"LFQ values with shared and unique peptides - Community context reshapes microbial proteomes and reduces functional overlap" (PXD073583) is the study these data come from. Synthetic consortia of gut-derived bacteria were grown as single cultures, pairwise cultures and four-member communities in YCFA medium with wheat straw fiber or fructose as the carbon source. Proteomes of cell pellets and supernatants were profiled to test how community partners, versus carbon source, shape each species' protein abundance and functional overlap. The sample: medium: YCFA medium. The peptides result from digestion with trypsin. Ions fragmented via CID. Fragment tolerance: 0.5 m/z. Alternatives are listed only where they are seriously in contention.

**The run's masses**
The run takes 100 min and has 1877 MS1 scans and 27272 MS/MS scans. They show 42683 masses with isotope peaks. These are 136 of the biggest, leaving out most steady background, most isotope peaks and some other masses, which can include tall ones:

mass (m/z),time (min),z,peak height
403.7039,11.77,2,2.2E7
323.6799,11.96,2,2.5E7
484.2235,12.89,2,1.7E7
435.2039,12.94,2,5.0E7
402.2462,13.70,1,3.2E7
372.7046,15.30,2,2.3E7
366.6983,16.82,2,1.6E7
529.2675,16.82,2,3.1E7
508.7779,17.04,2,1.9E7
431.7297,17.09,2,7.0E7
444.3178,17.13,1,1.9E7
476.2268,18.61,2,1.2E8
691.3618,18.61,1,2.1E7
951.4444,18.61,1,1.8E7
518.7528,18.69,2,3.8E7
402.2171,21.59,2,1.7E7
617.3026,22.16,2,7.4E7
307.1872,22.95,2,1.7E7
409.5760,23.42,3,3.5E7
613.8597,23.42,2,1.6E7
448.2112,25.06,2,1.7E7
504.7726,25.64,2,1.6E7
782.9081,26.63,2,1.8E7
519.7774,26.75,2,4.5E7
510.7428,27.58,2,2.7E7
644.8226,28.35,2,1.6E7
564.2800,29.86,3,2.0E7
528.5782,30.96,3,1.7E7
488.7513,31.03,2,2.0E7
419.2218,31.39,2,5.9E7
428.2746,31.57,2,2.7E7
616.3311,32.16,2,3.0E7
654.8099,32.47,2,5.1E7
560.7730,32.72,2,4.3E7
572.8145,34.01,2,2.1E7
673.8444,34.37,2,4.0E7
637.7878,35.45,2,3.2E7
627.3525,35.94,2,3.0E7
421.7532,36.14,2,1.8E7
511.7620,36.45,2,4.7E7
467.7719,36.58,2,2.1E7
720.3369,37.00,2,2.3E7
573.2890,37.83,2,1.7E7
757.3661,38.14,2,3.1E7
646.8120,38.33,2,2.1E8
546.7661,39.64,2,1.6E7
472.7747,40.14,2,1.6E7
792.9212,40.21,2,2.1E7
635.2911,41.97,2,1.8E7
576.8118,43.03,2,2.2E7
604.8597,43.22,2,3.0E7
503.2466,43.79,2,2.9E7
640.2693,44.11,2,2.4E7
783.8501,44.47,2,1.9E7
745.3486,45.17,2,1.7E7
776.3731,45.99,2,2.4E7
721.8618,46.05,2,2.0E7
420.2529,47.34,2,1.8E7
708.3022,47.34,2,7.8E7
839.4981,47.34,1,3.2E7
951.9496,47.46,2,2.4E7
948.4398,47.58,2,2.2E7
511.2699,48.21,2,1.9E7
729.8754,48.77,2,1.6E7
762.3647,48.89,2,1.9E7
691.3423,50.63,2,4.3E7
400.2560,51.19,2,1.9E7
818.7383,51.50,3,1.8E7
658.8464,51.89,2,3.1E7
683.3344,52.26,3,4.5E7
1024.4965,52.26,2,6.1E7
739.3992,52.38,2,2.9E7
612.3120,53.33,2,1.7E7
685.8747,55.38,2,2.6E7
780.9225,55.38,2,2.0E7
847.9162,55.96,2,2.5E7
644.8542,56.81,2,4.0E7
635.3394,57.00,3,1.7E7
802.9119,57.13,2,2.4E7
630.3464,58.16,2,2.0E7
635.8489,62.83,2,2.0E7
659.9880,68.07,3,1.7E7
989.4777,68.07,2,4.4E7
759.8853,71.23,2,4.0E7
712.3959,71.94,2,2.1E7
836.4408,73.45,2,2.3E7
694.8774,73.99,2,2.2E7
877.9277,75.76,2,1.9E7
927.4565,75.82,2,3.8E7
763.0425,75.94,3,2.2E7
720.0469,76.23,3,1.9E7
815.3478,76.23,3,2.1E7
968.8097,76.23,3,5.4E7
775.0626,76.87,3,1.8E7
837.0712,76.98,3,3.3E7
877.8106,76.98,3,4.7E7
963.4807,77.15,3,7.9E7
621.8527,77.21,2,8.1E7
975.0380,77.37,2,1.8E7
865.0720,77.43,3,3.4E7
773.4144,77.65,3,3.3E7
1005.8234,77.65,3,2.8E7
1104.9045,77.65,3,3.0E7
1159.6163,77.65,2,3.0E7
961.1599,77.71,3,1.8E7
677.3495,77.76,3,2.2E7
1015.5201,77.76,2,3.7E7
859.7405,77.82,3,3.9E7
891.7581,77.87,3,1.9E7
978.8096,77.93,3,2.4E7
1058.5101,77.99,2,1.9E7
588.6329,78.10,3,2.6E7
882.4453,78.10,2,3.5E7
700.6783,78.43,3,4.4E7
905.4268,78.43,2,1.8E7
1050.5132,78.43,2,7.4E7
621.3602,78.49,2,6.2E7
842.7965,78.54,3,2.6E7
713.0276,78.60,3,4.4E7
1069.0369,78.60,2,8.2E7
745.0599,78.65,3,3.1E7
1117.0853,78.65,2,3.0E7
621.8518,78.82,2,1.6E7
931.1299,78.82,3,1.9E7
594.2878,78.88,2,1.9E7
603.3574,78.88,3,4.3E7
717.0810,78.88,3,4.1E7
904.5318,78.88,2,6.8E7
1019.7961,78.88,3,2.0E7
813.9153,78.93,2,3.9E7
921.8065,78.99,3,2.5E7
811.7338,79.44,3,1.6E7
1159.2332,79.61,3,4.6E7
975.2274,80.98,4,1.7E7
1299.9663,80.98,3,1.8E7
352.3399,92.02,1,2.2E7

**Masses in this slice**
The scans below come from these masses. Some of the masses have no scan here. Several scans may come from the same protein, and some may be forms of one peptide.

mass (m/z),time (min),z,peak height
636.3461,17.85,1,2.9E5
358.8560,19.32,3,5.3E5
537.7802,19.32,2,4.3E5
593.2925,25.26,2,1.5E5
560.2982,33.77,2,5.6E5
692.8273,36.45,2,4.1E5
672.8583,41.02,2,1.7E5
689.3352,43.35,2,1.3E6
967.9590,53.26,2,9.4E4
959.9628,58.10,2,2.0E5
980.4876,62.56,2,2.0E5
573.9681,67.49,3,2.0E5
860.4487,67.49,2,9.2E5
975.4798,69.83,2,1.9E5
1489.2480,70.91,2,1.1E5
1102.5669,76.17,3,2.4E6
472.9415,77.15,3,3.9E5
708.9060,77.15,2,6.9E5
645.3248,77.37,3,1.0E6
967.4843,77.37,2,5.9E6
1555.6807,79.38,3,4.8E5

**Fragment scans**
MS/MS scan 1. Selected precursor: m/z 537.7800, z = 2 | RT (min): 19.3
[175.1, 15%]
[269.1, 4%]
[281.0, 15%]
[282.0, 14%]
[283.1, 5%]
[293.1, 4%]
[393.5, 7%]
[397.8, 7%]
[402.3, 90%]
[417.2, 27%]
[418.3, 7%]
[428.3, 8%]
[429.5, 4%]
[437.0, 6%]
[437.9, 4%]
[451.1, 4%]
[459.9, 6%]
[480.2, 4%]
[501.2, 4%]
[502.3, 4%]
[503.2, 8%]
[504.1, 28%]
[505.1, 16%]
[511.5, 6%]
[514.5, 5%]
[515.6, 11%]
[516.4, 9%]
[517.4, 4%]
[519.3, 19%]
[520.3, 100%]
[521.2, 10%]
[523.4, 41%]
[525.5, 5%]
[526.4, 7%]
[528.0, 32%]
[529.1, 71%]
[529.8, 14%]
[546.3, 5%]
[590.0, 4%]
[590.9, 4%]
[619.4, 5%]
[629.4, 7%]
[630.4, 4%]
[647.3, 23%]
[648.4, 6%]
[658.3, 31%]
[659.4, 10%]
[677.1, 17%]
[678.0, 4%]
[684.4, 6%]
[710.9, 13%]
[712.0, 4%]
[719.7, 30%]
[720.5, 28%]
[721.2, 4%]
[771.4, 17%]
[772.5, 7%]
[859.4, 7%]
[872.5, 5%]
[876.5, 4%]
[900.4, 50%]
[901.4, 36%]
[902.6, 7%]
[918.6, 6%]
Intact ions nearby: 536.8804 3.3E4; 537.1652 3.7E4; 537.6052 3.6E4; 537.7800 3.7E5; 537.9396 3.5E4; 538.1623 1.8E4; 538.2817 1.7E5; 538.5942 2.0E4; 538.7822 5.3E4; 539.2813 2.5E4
Top candidate: GVDRTEIER (very high)
Protein: Elongation factor Tu (tuf, A0A1M5ZS90, Butyrivibrio fibrisolvens)
Ions assigned: y1 at 175.1 | y6(2+) at 402.3 | y3 at 417.2 | y3 M+1 at 418.3 | b4 at 428.3 | y7(2+) at 459.9 | prec-H2O(2+) at 529.1 | prec-NH3(2+) at 529.8 | y4 at 546.3 | y5-H2O at 629.4 | y5 at 647.3 | y5 M+1 at 648.4 | b6 at 658.3 | b6 M+1 at 659.4 | b7 at 771.4 | b7 M+1 at 772.5 | a8 at 872.5 | b8 at 900.4 | b8 M+1 at 901.4 | y7 at 918.6

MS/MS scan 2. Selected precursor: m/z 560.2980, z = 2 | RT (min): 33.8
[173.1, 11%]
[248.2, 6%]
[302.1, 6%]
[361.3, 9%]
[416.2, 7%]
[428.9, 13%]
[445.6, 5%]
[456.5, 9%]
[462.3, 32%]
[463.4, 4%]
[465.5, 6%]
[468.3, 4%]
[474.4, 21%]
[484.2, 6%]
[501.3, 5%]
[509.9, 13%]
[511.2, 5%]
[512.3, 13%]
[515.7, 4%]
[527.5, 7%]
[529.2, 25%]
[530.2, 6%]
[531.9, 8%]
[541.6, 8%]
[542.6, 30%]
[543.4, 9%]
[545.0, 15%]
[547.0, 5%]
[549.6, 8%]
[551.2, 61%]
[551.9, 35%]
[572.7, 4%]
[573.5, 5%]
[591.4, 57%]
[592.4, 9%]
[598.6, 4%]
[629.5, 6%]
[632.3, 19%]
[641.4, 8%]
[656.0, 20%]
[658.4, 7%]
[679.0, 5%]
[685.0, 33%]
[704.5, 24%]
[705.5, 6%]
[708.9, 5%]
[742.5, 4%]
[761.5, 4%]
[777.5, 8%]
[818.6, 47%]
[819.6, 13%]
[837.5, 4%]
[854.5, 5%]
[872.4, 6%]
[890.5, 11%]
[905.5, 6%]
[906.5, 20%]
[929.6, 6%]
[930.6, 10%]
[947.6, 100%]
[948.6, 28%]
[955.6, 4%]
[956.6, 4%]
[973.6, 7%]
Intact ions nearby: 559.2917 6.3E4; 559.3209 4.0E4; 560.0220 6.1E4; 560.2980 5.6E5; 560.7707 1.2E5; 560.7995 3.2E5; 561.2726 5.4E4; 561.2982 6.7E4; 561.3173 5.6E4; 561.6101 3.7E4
Top candidate: TAENLETLTK (very high)
Protein: Rqc2 homolog RqcH (rqcH, A0A1M5X4V5, Butyrivibrio fibrisolvens)
Ions assigned: b2 at 173.1 | y2 at 248.2 | b3 at 302.1 | y3 at 361.3 | b4 at 416.2 | y4 at 462.3 | y4 M+1 at 463.4 | y8(2+) at 474.4 | y9(2+) at 509.9 | b5-NH3 at 512.3 | b5 at 529.2 | b5 M+1 at 530.2 | prec-H2O(2+) at 551.2 | y5 at 591.4 | y5 M+1 at 592.4 | b6-NH3 at 641.4 | b6 at 658.4 | y6 at 704.5 | y6 M+1 at 705.5 | b7-NH3 at 742.5 | y7 at 818.6 | y7 M+1 at 819.6 | b8-H2O at 854.5 | b8 at 872.4 | y8-H2O at 929.6 | y8-NH3 at 930.6 | y8 at 947.6 | y8 M+1 at 948.6 | b9-H2O at 955.6 | b9-NH3 at 956.6 | b9 at 973.6

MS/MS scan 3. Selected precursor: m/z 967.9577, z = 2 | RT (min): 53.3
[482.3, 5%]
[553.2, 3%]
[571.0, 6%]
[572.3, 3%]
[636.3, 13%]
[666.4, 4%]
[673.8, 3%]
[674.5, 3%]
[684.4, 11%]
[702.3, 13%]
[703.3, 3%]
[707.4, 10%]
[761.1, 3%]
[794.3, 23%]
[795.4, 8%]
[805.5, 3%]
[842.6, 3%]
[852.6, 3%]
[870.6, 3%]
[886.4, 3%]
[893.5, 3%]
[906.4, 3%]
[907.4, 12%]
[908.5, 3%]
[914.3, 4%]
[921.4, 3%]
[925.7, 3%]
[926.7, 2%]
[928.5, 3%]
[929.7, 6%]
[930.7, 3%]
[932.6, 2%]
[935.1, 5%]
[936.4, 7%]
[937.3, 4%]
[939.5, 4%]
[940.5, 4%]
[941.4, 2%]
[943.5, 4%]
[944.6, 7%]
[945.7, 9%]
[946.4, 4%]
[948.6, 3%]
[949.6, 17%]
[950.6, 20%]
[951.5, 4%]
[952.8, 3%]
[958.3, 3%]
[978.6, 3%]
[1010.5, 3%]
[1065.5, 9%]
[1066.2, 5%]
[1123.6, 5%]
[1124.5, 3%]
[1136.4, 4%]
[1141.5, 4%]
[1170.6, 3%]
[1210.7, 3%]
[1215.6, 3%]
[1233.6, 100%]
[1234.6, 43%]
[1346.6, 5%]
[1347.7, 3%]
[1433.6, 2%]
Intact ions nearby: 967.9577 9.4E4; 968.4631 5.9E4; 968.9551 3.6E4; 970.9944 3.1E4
Top candidate: ADIDSSLPASALSAGQM[+15.9949]ER (very high)
Protein: Rqc2 homolog RqcH (rqcH, A0A1M5X4V5, Butyrivibrio fibrisolvens)
Ions assigned: y5 at 636.3 | y13(2+) at 673.8 | b7-H2O at 684.4 | b7 at 702.3 | b7 M+1 at 703.3 | y6 at 707.4 | y7 at 794.3 | y7 M+1 at 795.4 | y8 at 907.4 | y8 M+1 at 908.5 | y9 at 978.6 | b11-H2O at 1010.5 | y10 at 1065.5 | b12-H2O at 1123.6 | b12-H2O M+1 at 1124.5 | b12 at 1141.5 | y12-H2O at 1215.6 | y12 at 1233.6 | y12 M+1 at 1234.6 | y13 at 1346.6 | y13 M+1 at 1347.7 | y14 at 1433.6

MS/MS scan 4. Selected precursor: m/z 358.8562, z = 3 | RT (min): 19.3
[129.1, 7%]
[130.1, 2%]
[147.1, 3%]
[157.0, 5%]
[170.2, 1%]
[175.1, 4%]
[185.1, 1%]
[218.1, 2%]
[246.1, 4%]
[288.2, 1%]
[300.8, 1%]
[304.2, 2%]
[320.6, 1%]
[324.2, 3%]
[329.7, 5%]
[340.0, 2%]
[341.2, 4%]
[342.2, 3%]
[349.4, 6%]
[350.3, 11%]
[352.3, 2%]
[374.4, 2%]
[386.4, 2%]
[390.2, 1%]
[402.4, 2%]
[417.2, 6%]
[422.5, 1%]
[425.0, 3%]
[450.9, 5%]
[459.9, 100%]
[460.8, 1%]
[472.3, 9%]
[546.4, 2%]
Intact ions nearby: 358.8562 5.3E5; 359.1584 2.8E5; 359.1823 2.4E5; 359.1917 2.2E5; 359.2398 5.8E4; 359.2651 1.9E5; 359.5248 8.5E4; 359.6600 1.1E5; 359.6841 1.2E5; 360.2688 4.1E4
Same neutral mass as scan 1, at another charge and at about the same time. The peaks in common include that scan's y1, y3 and y7(2+).
Top candidate: GVDRTEIER (very high)
Protein: Elongation factor Tu (tuf, A0A1M5ZS90, Butyrivibrio fibrisolvens)
Ions assigned: a2 at 129.1 | b2 at 157.0 | y1 at 175.1 | y5(2+) at 324.2 | b6(2+) at 329.7 | y3 at 417.2 | y7(2+) at 459.9

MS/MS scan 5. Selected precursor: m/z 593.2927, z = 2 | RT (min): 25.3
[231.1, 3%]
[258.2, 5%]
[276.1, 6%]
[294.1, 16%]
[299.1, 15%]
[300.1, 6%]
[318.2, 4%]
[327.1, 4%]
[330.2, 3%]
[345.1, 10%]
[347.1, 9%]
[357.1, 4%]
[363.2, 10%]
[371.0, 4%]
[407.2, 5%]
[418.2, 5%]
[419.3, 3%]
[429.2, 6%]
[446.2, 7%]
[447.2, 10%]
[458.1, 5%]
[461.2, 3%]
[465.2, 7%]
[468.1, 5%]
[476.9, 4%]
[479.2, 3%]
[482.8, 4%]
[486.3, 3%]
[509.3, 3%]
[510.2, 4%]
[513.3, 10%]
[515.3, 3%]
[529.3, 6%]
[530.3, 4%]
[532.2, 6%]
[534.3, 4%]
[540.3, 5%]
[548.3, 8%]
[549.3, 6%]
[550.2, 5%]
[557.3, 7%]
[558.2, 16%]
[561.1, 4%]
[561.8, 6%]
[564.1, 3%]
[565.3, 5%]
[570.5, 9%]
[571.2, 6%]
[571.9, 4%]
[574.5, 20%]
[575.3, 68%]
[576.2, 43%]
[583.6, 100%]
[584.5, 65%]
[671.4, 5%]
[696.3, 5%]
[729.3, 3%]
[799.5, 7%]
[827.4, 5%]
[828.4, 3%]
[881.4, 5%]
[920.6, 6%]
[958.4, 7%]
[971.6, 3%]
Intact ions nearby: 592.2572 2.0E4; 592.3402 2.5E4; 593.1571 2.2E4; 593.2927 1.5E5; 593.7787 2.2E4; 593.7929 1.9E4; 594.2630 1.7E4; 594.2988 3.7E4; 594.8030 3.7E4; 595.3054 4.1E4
Top candidate: not identified

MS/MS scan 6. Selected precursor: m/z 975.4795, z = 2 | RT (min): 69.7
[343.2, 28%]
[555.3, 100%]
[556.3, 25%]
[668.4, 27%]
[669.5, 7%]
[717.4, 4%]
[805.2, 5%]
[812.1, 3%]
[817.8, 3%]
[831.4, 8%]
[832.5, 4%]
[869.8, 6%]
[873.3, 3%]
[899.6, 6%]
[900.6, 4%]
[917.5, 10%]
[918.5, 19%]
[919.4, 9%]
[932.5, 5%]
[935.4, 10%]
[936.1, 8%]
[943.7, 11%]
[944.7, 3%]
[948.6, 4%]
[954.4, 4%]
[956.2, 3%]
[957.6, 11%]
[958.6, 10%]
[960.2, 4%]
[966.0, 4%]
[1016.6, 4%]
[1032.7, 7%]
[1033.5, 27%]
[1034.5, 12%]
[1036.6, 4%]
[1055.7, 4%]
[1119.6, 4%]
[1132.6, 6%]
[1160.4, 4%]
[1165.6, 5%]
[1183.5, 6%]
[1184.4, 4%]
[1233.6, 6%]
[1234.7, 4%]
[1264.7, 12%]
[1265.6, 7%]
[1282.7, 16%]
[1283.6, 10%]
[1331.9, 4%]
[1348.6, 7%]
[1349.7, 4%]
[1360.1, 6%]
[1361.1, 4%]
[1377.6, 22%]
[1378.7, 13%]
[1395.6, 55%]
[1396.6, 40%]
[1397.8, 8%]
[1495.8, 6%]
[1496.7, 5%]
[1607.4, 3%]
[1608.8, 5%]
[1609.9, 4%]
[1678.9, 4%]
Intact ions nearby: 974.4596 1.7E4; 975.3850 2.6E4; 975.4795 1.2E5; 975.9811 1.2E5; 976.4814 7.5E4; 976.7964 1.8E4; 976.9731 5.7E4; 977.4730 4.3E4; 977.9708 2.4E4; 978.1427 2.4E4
Top candidate: IVELM[+15.9949]DTVDSYIPDPAR (very high)
Protein: Elongation factor Tu (tuf, A0A1M5ZS90, Butyrivibrio fibrisolvens)
Ions assigned: y3 at 343.2 | y5 at 555.3 | y5 M+1 at 556.3 | y6 at 668.4 | y6 M+1 at 669.5 | b6 at 717.4 | y14(2+) at 805.2 | y7 at 831.4 | y7 M+1 at 832.5 | b8 at 917.5 | y8 at 918.5 | y8 M+1 at 919.4 | y9-NH3 at 1016.6 | y9 at 1033.5 | y9 M+1 at 1034.5 | b10 at 1119.6 | y10 at 1132.6 | y11 at 1233.6 | y11 M+1 at 1234.7 | b11-H2O at 1264.7 | b11 at 1282.7 | b11 M+1 at 1283.6 | y12 at 1348.6 | y12 M+1 at 1349.7 | b12-H2O at 1377.6 | b12-H2O M+1 at 1378.7 | b12 at 1395.6 | b12 M+1 at 1396.6 | y13 at 1495.8 | y13 M+1 at 1496.7 | y14 at 1608.8 | y14 M+1 at 1609.9

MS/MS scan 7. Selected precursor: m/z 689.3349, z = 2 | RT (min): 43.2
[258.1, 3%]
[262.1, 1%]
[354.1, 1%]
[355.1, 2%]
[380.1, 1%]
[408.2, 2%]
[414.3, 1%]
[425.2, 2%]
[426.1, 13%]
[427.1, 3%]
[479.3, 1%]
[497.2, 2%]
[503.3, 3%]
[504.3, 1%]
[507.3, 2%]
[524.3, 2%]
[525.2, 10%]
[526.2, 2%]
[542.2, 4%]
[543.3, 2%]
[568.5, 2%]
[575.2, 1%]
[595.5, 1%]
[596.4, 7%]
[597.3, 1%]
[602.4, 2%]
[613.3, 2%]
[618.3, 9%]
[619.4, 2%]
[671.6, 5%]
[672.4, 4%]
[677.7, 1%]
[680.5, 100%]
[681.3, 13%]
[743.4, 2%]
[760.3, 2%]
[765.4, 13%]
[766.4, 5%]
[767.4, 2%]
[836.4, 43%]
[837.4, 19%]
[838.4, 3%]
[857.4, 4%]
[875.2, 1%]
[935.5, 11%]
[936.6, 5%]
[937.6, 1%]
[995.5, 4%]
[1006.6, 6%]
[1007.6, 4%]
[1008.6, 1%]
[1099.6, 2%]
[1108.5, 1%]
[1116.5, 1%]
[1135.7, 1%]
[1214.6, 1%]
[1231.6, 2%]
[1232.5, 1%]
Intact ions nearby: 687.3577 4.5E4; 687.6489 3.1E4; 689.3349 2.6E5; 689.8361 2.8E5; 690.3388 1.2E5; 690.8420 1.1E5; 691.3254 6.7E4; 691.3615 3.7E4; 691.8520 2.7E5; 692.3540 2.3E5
Top candidate: QGGEAVAFDQIDK (very high)
Protein: Elongation factor Tu (tuf, A0A1M5ZS90, Butyrivibrio fibrisolvens)
Ions assigned: b5-NH3 at 426.1 | b5-NH3 M+1 at 427.1 | y4 at 503.3 | y4 M+1 at 504.3 | b6-NH3 at 525.2 | b6-NH3 M+1 at 526.2 | b6 at 542.2 | b6 M+1 at 543.3 | b7-NH3 at 596.4 | b7-NH3 M+1 at 597.3 | y5 at 618.3 | y5 M+1 at 619.4 | prec-H2O(2+) at 680.5 | y6 at 765.4 | y6 M+1 at 766.4 | y7 at 836.4 | y7 M+1 at 837.4 | b9-H2O at 857.4 | y8 at 935.5 | y8 M+1 at 936.6 | y9 at 1006.6 | y9 M+1 at 1007.6

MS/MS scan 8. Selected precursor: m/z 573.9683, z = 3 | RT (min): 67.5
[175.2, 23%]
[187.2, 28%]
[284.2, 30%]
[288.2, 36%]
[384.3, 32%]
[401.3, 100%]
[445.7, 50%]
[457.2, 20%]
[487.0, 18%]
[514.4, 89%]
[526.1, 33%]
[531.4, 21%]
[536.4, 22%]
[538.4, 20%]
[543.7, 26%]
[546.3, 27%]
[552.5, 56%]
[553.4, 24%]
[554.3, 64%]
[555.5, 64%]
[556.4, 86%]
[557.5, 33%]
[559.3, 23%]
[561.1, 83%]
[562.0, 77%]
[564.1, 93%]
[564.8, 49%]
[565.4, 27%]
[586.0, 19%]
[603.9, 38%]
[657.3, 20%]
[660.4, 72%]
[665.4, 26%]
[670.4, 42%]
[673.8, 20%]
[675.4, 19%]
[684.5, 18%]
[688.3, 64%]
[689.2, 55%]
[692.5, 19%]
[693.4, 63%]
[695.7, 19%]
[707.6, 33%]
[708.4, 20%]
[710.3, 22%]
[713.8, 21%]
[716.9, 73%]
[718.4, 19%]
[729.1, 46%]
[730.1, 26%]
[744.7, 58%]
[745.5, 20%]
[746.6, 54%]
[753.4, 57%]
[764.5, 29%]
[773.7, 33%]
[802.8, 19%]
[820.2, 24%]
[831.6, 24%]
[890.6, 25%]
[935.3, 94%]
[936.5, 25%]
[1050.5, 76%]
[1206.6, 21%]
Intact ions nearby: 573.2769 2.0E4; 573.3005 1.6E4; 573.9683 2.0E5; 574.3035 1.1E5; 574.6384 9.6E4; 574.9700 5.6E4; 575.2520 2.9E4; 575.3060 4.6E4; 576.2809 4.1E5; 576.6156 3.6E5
Top candidate: TLDYAEAGDNVGILLR (very high)
Protein: Elongation factor Tu (tuf, A0A1M5ZS90, Butyrivibrio fibrisolvens)
Ions assigned: y1 at 175.2 | a2 at 187.2 | y2 at 288.2 | y3 at 401.3 | y4 at 514.4 | b10(2+) at 526.1 | b5-H2O at 546.3 | b5 at 564.1 | b12(2+) at 603.9 | b13(2+) at 660.4 | a6 at 665.4 | y6 at 670.4 | b6-H2O at 675.4 | b6 at 693.4 | b14(2+) at 716.9 | y14(2+) at 753.4 | b7 or b15-H2O(2+) at 764.5 | b15(2+) at 773.7 | b10 at 1050.5 | b12 at 1206.6

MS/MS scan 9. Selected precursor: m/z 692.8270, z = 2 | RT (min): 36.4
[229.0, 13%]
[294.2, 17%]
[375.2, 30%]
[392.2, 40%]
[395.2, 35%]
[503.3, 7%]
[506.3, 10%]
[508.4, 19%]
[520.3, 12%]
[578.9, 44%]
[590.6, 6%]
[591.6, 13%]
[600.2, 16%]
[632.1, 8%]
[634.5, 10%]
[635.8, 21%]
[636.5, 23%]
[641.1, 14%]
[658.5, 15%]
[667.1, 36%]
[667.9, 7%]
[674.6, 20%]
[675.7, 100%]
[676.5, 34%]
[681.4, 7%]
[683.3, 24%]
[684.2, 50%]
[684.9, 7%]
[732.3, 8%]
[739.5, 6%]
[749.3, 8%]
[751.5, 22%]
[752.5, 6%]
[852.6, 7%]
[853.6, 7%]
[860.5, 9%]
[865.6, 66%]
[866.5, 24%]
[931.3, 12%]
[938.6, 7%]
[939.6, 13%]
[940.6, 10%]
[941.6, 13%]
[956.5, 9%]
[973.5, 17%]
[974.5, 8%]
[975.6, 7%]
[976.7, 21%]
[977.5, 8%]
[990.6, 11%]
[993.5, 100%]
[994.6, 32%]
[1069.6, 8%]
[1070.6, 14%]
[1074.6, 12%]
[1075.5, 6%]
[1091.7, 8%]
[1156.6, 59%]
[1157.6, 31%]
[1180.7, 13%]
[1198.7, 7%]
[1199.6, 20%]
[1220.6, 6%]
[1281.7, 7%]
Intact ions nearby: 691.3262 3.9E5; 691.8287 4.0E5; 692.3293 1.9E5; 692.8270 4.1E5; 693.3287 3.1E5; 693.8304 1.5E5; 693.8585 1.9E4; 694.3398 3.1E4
Top candidate: NNYQNDQLTFK (very high)
Protein: Rqc2 homolog RqcH (rqcH, A0A1M5X4V5, Butyrivibrio fibrisolvens)
Ions assigned: b2 at 229.0 | y2 at 294.2 | b3-NH3 at 375.2 | b3 at 392.2 | y3 at 395.2 | b4-NH3 at 503.3 | y4 at 508.4 | b4 at 520.3 | y9(2+) at 578.9 | y10(2+) at 635.8 | y5 at 636.5 | prec-H2O(2+) at 684.2 | b6-NH3 at 732.3 | b6 at 749.3 | y6 at 751.5 | y6 M+1 at 752.5 | y7 at 865.6 | y7 M+1 at 866.5 | b8-NH3 at 973.5 | b8-NH3 M+1 at 974.5 | b8 at 990.6 | y8 at 993.5 | y8 M+1 at 994.6 | b9-NH3 at 1074.6 | b9-NH3 M+1 at 1075.5 | y9 at 1156.6 | y9 M+1 at 1157.6 | b10-H2O at 1220.6

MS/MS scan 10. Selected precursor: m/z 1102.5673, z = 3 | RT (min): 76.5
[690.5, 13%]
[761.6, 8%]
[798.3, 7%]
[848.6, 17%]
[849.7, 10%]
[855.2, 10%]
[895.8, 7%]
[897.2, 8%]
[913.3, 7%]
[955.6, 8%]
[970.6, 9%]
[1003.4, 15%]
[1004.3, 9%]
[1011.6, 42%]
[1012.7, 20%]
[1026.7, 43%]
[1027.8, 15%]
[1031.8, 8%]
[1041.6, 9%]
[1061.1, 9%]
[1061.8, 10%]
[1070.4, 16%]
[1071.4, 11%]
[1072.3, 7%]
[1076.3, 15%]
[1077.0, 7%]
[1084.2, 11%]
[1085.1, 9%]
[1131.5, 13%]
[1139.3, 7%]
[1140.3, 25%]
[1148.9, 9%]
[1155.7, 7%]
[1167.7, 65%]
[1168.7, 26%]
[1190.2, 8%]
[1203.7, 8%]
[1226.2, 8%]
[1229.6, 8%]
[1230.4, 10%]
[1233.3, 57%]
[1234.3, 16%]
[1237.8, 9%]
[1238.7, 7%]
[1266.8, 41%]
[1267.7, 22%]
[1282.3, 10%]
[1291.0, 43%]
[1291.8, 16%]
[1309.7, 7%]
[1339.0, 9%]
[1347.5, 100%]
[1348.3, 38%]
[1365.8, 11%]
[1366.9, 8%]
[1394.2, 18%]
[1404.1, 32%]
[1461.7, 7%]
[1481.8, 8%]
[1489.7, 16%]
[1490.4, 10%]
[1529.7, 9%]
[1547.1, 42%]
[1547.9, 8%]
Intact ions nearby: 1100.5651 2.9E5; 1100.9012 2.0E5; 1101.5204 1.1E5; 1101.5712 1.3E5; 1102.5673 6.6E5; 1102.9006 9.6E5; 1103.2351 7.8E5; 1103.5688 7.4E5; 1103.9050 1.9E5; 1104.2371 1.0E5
Top candidate: unidentified

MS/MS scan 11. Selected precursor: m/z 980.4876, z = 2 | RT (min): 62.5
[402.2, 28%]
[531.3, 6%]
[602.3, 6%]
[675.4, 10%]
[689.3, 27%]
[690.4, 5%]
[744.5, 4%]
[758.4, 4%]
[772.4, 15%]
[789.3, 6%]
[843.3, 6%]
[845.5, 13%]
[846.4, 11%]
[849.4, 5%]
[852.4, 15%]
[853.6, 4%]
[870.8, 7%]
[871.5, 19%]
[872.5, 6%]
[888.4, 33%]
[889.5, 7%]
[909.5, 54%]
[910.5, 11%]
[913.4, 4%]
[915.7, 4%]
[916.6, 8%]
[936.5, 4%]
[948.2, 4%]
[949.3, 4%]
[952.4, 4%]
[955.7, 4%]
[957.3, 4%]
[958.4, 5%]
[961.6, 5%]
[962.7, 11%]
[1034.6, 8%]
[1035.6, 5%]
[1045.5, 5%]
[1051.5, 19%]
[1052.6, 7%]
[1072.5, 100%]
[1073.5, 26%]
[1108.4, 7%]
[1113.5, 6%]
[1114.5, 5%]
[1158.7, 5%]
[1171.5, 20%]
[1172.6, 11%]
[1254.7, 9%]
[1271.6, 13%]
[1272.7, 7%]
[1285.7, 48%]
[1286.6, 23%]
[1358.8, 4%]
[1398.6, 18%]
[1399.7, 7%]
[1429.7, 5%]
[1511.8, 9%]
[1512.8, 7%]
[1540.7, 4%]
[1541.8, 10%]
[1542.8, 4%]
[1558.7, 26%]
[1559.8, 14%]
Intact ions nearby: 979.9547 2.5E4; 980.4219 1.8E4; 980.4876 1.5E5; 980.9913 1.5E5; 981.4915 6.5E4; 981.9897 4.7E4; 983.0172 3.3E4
Top candidate: VYGELLNVYGYSAEPSAK (very high)
Protein: Rqc2 homolog RqcH (rqcH, A0A1M5X4V5, Butyrivibrio fibrisolvens)
Ions assigned: y4 at 402.2 | y5 at 531.3 | y6 at 602.3 | b6 at 675.4 | y7 at 689.3 | y7 M+1 at 690.4 | b7-NH3 at 772.4 | b7 at 789.3 | y16(2+) at 849.4 | y8 at 852.4 | b8-NH3 at 871.5 | b8-NH3 M+1 at 872.5 | b8 at 888.4 | b8 M+1 at 889.5 | y9 at 909.5 | y9 M+1 at 910.5 | b9-NH3 at 1034.6 | b9-NH3 M+1 at 1035.6 | b9 at 1051.5 | b9 M+1 at 1052.6 | y10 at 1072.5 | y10 M+1 at 1073.5 | b10 at 1108.4 | y11 at 1171.5 | y11 M+1 at 1172.6 | b11-NH3 at 1254.7 | b11 at 1271.6 | b11 M+1 at 1272.7 | y12 at 1285.7 | y12 M+1 at 1286.6 | b12 at 1358.8 | y13 at 1398.6 | y13 M+1 at 1399.7 | b13 at 1429.7 | y14 at 1511.8 | y14 M+1 at 1512.8 | b14-H2O at 1540.7 | b14-NH3 at 1541.8 | b14-NH3 M+1 at 1542.8 | b14 at 1558.7 | b14 M+1 at 1559.8

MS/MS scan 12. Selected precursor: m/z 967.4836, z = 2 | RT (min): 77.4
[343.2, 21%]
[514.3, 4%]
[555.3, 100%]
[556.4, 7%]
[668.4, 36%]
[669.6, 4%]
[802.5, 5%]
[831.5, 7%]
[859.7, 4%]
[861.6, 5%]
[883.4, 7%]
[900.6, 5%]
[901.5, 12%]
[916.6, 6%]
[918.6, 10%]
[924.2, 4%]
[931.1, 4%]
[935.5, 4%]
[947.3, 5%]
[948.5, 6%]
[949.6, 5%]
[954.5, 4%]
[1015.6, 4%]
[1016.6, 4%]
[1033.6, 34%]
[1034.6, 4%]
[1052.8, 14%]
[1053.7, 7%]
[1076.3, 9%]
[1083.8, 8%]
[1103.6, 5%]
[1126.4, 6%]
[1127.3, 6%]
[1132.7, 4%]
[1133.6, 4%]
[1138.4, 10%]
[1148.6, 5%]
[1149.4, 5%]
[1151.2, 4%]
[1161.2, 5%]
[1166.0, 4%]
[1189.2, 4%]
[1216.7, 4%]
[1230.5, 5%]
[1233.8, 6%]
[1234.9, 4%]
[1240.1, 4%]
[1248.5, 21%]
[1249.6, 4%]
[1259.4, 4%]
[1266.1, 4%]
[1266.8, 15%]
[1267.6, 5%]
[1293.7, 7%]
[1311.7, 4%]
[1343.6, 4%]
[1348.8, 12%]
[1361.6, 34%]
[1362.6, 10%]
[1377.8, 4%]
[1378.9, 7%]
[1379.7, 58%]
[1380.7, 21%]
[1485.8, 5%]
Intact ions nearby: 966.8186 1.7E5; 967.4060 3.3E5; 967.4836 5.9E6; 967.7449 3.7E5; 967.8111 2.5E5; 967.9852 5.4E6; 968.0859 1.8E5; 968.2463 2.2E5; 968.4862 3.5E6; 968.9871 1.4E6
Against scan 6, the neutral mass is about 15.99 Da lighter. Recurring here: scan 6's y5, y6, y7, y8, y9, y10, y11 and y12. Moved by the same mass: that scan's b8 to 901.5, b10 to 1103.6, b11 to 1266.8, b12 to 1379.7.
Top candidate: IVELMDTVDSYIPDPAR (very high)
Protein: Elongation factor Tu (tuf, A0A1M5ZS90, Butyrivibrio fibrisolvens)
Ions assigned: y3 at 343.2 | y5 at 555.3 | y5 M+1 at 556.4 | y6 at 668.4 | b7 at 802.5 | y7 at 831.5 | y15(2+) at 861.6 | b8-H2O at 883.4 | y8-H2O at 900.6 | b8 at 901.5 | y8 at 918.6 | y9-H2O at 1015.6 | y9 at 1033.6 | y9 M+1 at 1034.6 | b10 at 1103.6 | y10 at 1132.7 | y11-NH3 at 1216.7 | y11 at 1233.8 | y11 M+1 at 1234.9 | b11-H2O at 1248.5 | b11-H2O M+1 at 1249.6 | b11 at 1266.8 | b11 M+1 at 1267.6 | y12 at 1348.8 | b12-H2O at 1361.6 | b12-H2O M+1 at 1362.6 | b12 at 1379.7 | b12 M+1 at 1380.7

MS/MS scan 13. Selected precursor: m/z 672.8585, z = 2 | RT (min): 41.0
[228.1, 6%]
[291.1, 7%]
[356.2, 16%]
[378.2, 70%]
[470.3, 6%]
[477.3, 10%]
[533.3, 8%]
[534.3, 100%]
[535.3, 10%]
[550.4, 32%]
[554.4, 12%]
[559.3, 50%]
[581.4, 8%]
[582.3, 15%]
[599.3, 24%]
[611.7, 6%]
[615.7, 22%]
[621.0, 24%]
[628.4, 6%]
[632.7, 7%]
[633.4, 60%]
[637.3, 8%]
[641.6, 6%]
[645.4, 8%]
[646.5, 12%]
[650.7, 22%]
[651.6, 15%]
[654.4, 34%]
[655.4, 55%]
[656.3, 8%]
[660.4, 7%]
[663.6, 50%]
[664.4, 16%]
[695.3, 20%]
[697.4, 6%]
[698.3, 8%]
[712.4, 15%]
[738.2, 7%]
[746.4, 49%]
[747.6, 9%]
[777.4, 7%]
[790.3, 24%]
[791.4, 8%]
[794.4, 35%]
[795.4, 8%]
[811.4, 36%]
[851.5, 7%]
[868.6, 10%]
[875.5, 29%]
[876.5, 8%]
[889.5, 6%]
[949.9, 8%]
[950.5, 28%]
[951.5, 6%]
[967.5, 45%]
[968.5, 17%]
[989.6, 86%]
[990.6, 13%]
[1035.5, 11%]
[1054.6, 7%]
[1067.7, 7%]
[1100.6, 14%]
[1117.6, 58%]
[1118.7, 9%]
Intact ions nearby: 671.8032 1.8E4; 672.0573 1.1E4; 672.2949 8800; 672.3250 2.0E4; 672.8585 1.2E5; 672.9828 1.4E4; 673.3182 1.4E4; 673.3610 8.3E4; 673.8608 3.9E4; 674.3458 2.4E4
Top candidate: NLQNEIVGVSGSK (very high)
Protein: Uncharacterized protein (SAMN02745229_04024, A0A1M6G3Z4, Butyrivibrio fibrisolvens)
Ions assigned: b2 at 228.1 | y3 at 291.1 | b3 at 356.2 | y4 at 378.2 | b4 at 470.3 | y5 at 477.3 | y6 at 534.3 | y6 M+1 at 535.3 | y11(2+) at 559.3 | b5-H2O at 581.4 | b5-NH3 at 582.3 | b5 at 599.3 | y7 at 633.4 | prec-H2O(2+) at 663.6 | b6-NH3 at 695.3 | b6 at 712.4 | y8 at 746.4 | y8 M+1 at 747.6 | b7-NH3 at 794.4 | b7-NH3 M+1 at 795.4 | b7 at 811.4 | b8-NH3 at 851.5 | b8 at 868.6 | y9 at 875.5 | y9 M+1 at 876.5 | b9-NH3 at 950.5 | b9-NH3 M+1 at 951.5 | b9 at 967.5 | b9 M+1 at 968.5 | y10 at 989.6 | y10 M+1 at 990.6 | b10 at 1054.6 | y11-NH3 at 1100.6 | y11 at 1117.6 | y11 M+1 at 1118.7

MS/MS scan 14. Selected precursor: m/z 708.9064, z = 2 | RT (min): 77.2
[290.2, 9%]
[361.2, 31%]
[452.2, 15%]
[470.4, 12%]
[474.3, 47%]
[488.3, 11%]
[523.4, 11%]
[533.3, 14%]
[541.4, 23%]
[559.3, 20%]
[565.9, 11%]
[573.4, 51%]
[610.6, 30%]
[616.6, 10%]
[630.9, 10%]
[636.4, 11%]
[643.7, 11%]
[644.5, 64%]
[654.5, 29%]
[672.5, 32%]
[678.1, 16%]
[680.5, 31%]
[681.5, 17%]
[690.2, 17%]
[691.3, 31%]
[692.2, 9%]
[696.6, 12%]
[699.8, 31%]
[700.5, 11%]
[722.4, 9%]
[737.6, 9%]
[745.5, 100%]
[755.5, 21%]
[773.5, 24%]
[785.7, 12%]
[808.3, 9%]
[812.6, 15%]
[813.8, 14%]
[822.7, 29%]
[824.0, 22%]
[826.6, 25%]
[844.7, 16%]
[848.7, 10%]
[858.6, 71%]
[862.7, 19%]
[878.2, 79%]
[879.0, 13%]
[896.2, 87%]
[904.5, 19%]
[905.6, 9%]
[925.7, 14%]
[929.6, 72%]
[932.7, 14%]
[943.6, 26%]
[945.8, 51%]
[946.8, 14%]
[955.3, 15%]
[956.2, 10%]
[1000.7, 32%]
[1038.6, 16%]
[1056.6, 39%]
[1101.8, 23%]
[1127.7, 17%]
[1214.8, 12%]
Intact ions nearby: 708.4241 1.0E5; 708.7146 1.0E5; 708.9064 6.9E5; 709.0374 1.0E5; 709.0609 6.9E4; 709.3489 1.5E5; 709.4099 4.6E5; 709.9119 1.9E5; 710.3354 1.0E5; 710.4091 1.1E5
Top candidate: TTLTAAITAVLADR (very high)
Protein: Elongation factor Tu (tuf, A0A1M5ZS90, Butyrivibrio fibrisolvens)
Ions assigned: y2 at 290.2 | y3 at 361.2 | b5-H2O at 470.4 | y4 at 474.3 | b5 at 488.3 | b6-H2O at 541.4 | b6 at 559.3 | y5 at 573.4 | y6 at 644.5 | b7-H2O at 654.5 | b7 at 672.5 | prec-H2O(2+) at 699.8 | y7 at 745.5 | b8-H2O at 755.5 | b8 at 773.5 | b9-H2O at 826.6 | b9 at 844.7 | y8 at 858.6 | y9 at 929.6 | b10 at 943.6 | y10 at 1000.7 | b11-H2O at 1038.6 | b11 at 1056.6 | y11 at 1101.8 | b12 at 1127.7 | y12 at 1214.8

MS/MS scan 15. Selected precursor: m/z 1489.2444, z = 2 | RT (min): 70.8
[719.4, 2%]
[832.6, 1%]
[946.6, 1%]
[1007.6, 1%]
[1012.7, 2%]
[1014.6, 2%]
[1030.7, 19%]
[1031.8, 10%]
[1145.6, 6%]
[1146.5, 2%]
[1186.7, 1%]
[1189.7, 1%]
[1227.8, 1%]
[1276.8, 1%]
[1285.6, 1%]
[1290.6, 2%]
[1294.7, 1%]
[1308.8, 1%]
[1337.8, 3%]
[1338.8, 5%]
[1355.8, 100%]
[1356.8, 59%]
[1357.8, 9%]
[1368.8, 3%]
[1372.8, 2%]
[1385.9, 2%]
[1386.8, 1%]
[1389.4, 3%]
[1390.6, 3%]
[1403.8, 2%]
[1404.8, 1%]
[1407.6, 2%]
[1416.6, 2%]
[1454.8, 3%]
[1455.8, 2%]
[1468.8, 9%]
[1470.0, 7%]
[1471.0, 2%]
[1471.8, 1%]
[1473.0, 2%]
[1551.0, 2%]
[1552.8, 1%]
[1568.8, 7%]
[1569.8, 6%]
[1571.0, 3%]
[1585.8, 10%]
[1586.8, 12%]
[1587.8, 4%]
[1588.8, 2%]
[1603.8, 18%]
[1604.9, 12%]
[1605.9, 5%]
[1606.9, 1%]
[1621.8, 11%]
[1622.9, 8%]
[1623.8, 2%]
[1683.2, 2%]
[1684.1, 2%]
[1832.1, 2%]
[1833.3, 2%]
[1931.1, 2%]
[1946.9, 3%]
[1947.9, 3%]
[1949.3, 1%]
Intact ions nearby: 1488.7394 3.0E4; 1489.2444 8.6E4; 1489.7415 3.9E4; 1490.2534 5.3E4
Top candidate: SITVNDYNTGNDLTIPLDPTLTASQNAK picked at isotope +1 (high)
Protein: Rqc2 homolog RqcH (rqcH, A0A1M5X4V5, Butyrivibrio fibrisolvens)
Ions assigned: y7 at 719.4 | y10-H2O at 1012.7 | y10 at 1030.7 | y10 M+1 at 1031.8 | y11 at 1145.6 | y11 M+1 at 1146.5 | y13-H2O at 1337.8 | y13 at 1355.8 | y13 M+1 at 1356.8 | y14 at 1468.8 | y14 M+1 at 1470.0 | b15-H2O at 1603.8 | b15-H2O M+1 at 1604.9 | b15 at 1621.8 | b15 M+1 at 1622.9 | b18 at 1946.9 | b18 M+1 at 1947.9

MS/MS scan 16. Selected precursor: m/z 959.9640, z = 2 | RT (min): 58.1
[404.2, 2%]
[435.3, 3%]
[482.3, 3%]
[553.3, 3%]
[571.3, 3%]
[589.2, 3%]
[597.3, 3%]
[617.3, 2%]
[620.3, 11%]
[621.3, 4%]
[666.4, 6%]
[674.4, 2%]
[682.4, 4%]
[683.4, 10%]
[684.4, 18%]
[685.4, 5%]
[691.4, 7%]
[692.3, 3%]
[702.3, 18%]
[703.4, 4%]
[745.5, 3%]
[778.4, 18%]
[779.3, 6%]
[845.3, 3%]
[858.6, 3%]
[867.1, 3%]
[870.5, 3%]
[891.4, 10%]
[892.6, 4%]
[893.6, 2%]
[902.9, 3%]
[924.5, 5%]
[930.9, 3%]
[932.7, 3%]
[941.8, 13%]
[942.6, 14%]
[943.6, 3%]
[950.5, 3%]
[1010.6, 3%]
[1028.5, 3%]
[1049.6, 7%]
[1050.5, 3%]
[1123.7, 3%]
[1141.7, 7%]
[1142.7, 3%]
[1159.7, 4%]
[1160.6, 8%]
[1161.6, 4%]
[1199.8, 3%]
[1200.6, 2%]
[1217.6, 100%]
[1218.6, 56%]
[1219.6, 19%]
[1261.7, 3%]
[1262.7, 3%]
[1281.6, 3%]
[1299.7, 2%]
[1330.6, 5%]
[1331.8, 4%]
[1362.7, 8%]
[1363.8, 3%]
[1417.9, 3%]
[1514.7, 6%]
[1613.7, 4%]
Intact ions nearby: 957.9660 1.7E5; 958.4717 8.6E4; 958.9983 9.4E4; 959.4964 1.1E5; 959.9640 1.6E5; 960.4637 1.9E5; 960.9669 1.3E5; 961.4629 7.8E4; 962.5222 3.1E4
Against scan 3, the neutral mass is about 15.99 Da lighter. Recurring here: that scan's b7 and b12. Shifted by that mass: that scan's y5 to 620.3, y6 to 691.4, y7 to 778.4, y8 to 891.4, y10 to 1049.6.
Top candidate: ADIDSSLPASALSAGQMER (very high)
Protein: Rqc2 homolog RqcH (rqcH, A0A1M5X4V5, Butyrivibrio fibrisolvens)
Ions assigned: y3 at 435.3 | b6-H2O at 571.3 | b6 at 589.2 | y5 at 620.3 | y5 M+1 at 621.3 | b7-H2O at 684.4 | y6 at 691.4 | y6 M+1 at 692.3 | b7 at 702.3 | b7 M+1 at 703.4 | y7 at 778.4 | y7 M+1 at 779.3 | y17(2+) at 867.1 | b9 at 870.5 | y8 at 891.4 | y8 M+1 at 892.6 | y18(2+) at 924.5 | b11-H2O at 1010.6 | b11 at 1028.5 | y10 at 1049.6 | y10 M+1 at 1050.5 | b12-H2O at 1123.7 | b12 at 1141.7 | b12 M+1 at 1142.7 | y12 at 1217.6 | y12 M+1 at 1218.6 | b14-H2O at 1281.6 | b14 at 1299.7 | y14 at 1417.9

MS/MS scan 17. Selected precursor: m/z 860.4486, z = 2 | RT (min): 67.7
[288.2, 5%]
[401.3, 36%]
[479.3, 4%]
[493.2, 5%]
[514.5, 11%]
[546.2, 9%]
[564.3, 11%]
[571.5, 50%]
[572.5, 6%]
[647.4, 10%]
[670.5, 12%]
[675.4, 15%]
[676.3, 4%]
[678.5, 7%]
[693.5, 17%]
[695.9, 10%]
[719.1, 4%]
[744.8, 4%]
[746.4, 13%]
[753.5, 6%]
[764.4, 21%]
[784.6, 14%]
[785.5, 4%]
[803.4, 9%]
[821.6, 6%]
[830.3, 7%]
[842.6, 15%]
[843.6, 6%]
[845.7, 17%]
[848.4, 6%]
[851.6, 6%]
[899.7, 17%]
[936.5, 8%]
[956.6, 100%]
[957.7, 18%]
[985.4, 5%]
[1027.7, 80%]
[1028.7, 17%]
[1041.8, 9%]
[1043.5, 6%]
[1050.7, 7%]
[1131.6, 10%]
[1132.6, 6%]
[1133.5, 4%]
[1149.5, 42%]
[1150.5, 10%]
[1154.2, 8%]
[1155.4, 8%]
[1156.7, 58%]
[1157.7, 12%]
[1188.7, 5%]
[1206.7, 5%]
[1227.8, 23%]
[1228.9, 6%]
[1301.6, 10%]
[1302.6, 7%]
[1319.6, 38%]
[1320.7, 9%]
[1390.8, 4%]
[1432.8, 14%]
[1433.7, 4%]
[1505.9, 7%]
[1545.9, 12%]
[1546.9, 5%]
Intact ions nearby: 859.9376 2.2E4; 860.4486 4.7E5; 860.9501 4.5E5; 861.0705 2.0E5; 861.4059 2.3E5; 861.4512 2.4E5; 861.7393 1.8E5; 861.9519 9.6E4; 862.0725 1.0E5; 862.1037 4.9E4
The same neutral mass as scan 8, at another charge and at about the same time. Recurring here: that scan's b5, b6, b10, b12, y2, y3, y6 and y14(2+).
Top candidate: TLDYAEAGDNVGILLR (very high)
Protein: Elongation factor Tu (tuf, A0A1M5ZS90, Butyrivibrio fibrisolvens)
Ions assigned: y2 at 288.2 | y3 at 401.3 | b4 at 493.2 | y4 or y10(2+) at 514.5 | b5 at 564.3 | y5 at 571.5 | y5 M+1 at 572.5 | y6 at 670.5 | b6-H2O at 675.4 | b6 at 693.5 | y13(2+) at 695.9 | b7-H2O at 746.4 | y14(2+) at 753.5 | b7 at 764.4 | y7 at 784.6 | y7 M+1 at 785.5 | b8-H2O at 803.4 | b8 at 821.6 | prec-H2O(2+) at 851.6 | y8 at 899.7 | b9 at 936.5 | y9 at 956.6 | y9 M+1 at 957.7 | y10 at 1027.7 | y10 M+1 at 1028.7 | b10 at 1050.7 | b11-H2O at 1131.6 | b11 at 1149.5 | b11 M+1 at 1150.5 | y11 at 1156.7 | y11 M+1 at 1157.7 | b12-H2O at 1188.7 | b12 at 1206.7 | y12 at 1227.8 | y12 M+1 at 1228.9 | b13-H2O at 1301.6 | b13 at 1319.6 | b13 M+1 at 1320.7 | y13 at 1390.8 | b14 at 1432.8 | b14 M+1 at 1433.7 | y14 at 1505.9 | b15 at 1545.9 | b15 M+1 at 1546.9

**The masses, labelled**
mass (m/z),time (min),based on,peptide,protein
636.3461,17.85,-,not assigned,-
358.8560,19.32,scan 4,GVDRTEIER,tuf
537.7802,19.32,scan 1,GVDRTEIER,tuf
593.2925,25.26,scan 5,not assigned,-
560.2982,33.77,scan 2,TAENLETLTK,rqcH
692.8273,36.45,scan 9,NNYQNDQLTFK,rqcH
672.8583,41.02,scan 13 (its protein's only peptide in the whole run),NLQNEIVGVSGSK,Uncharacterized protein (A0A1M6G3Z4) (rests on one peptide)
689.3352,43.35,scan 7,QGGEAVAFDQIDK,tuf
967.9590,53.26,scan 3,ADIDSSLPASALSAGQM[+15.9949]ER,rqcH
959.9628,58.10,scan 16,ADIDSSLPASALSAGQMER,rqcH
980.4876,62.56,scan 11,VYGELLNVYGYSAEPSAK,rqcH
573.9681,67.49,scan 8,TLDYAEAGDNVGILLR,tuf
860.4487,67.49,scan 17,TLDYAEAGDNVGILLR,tuf
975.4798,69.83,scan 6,IVELM[+15.9949]DTVDSYIPDPAR,tuf
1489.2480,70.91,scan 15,SITVNDYNTGNDLTIPLDPTLTASQNAK picked at isotope +1,rqcH
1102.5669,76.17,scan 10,not assigned,-
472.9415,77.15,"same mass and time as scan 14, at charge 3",TTLTAAITAVLADR,tuf
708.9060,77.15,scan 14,TTLTAAITAVLADR,tuf
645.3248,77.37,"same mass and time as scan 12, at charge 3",IVELMDTVDSYIPDPAR,tuf
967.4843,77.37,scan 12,IVELMDTVDSYIPDPAR,tuf
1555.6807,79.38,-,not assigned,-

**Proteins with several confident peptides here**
- Scans 1, 4, 6, 7, 8, 12, 14 and 17: 5 peptides of Elongation factor Tu (tuf, A0A1M5ZS90, Butyrivibrio fibrisolvens). These scans cover residues 26-52, 190-206 and 267-291 of its 396 residues.
- Scans 2, 3, 9, 11, 15 and 16: 5 peptides of Rqc2 homolog RqcH (rqcH, A0A1M5X4V5, Butyrivibrio fibrisolvens). These scans cover residues 218-236, 346-391, 403-412 and 484-494 of its 588 residues.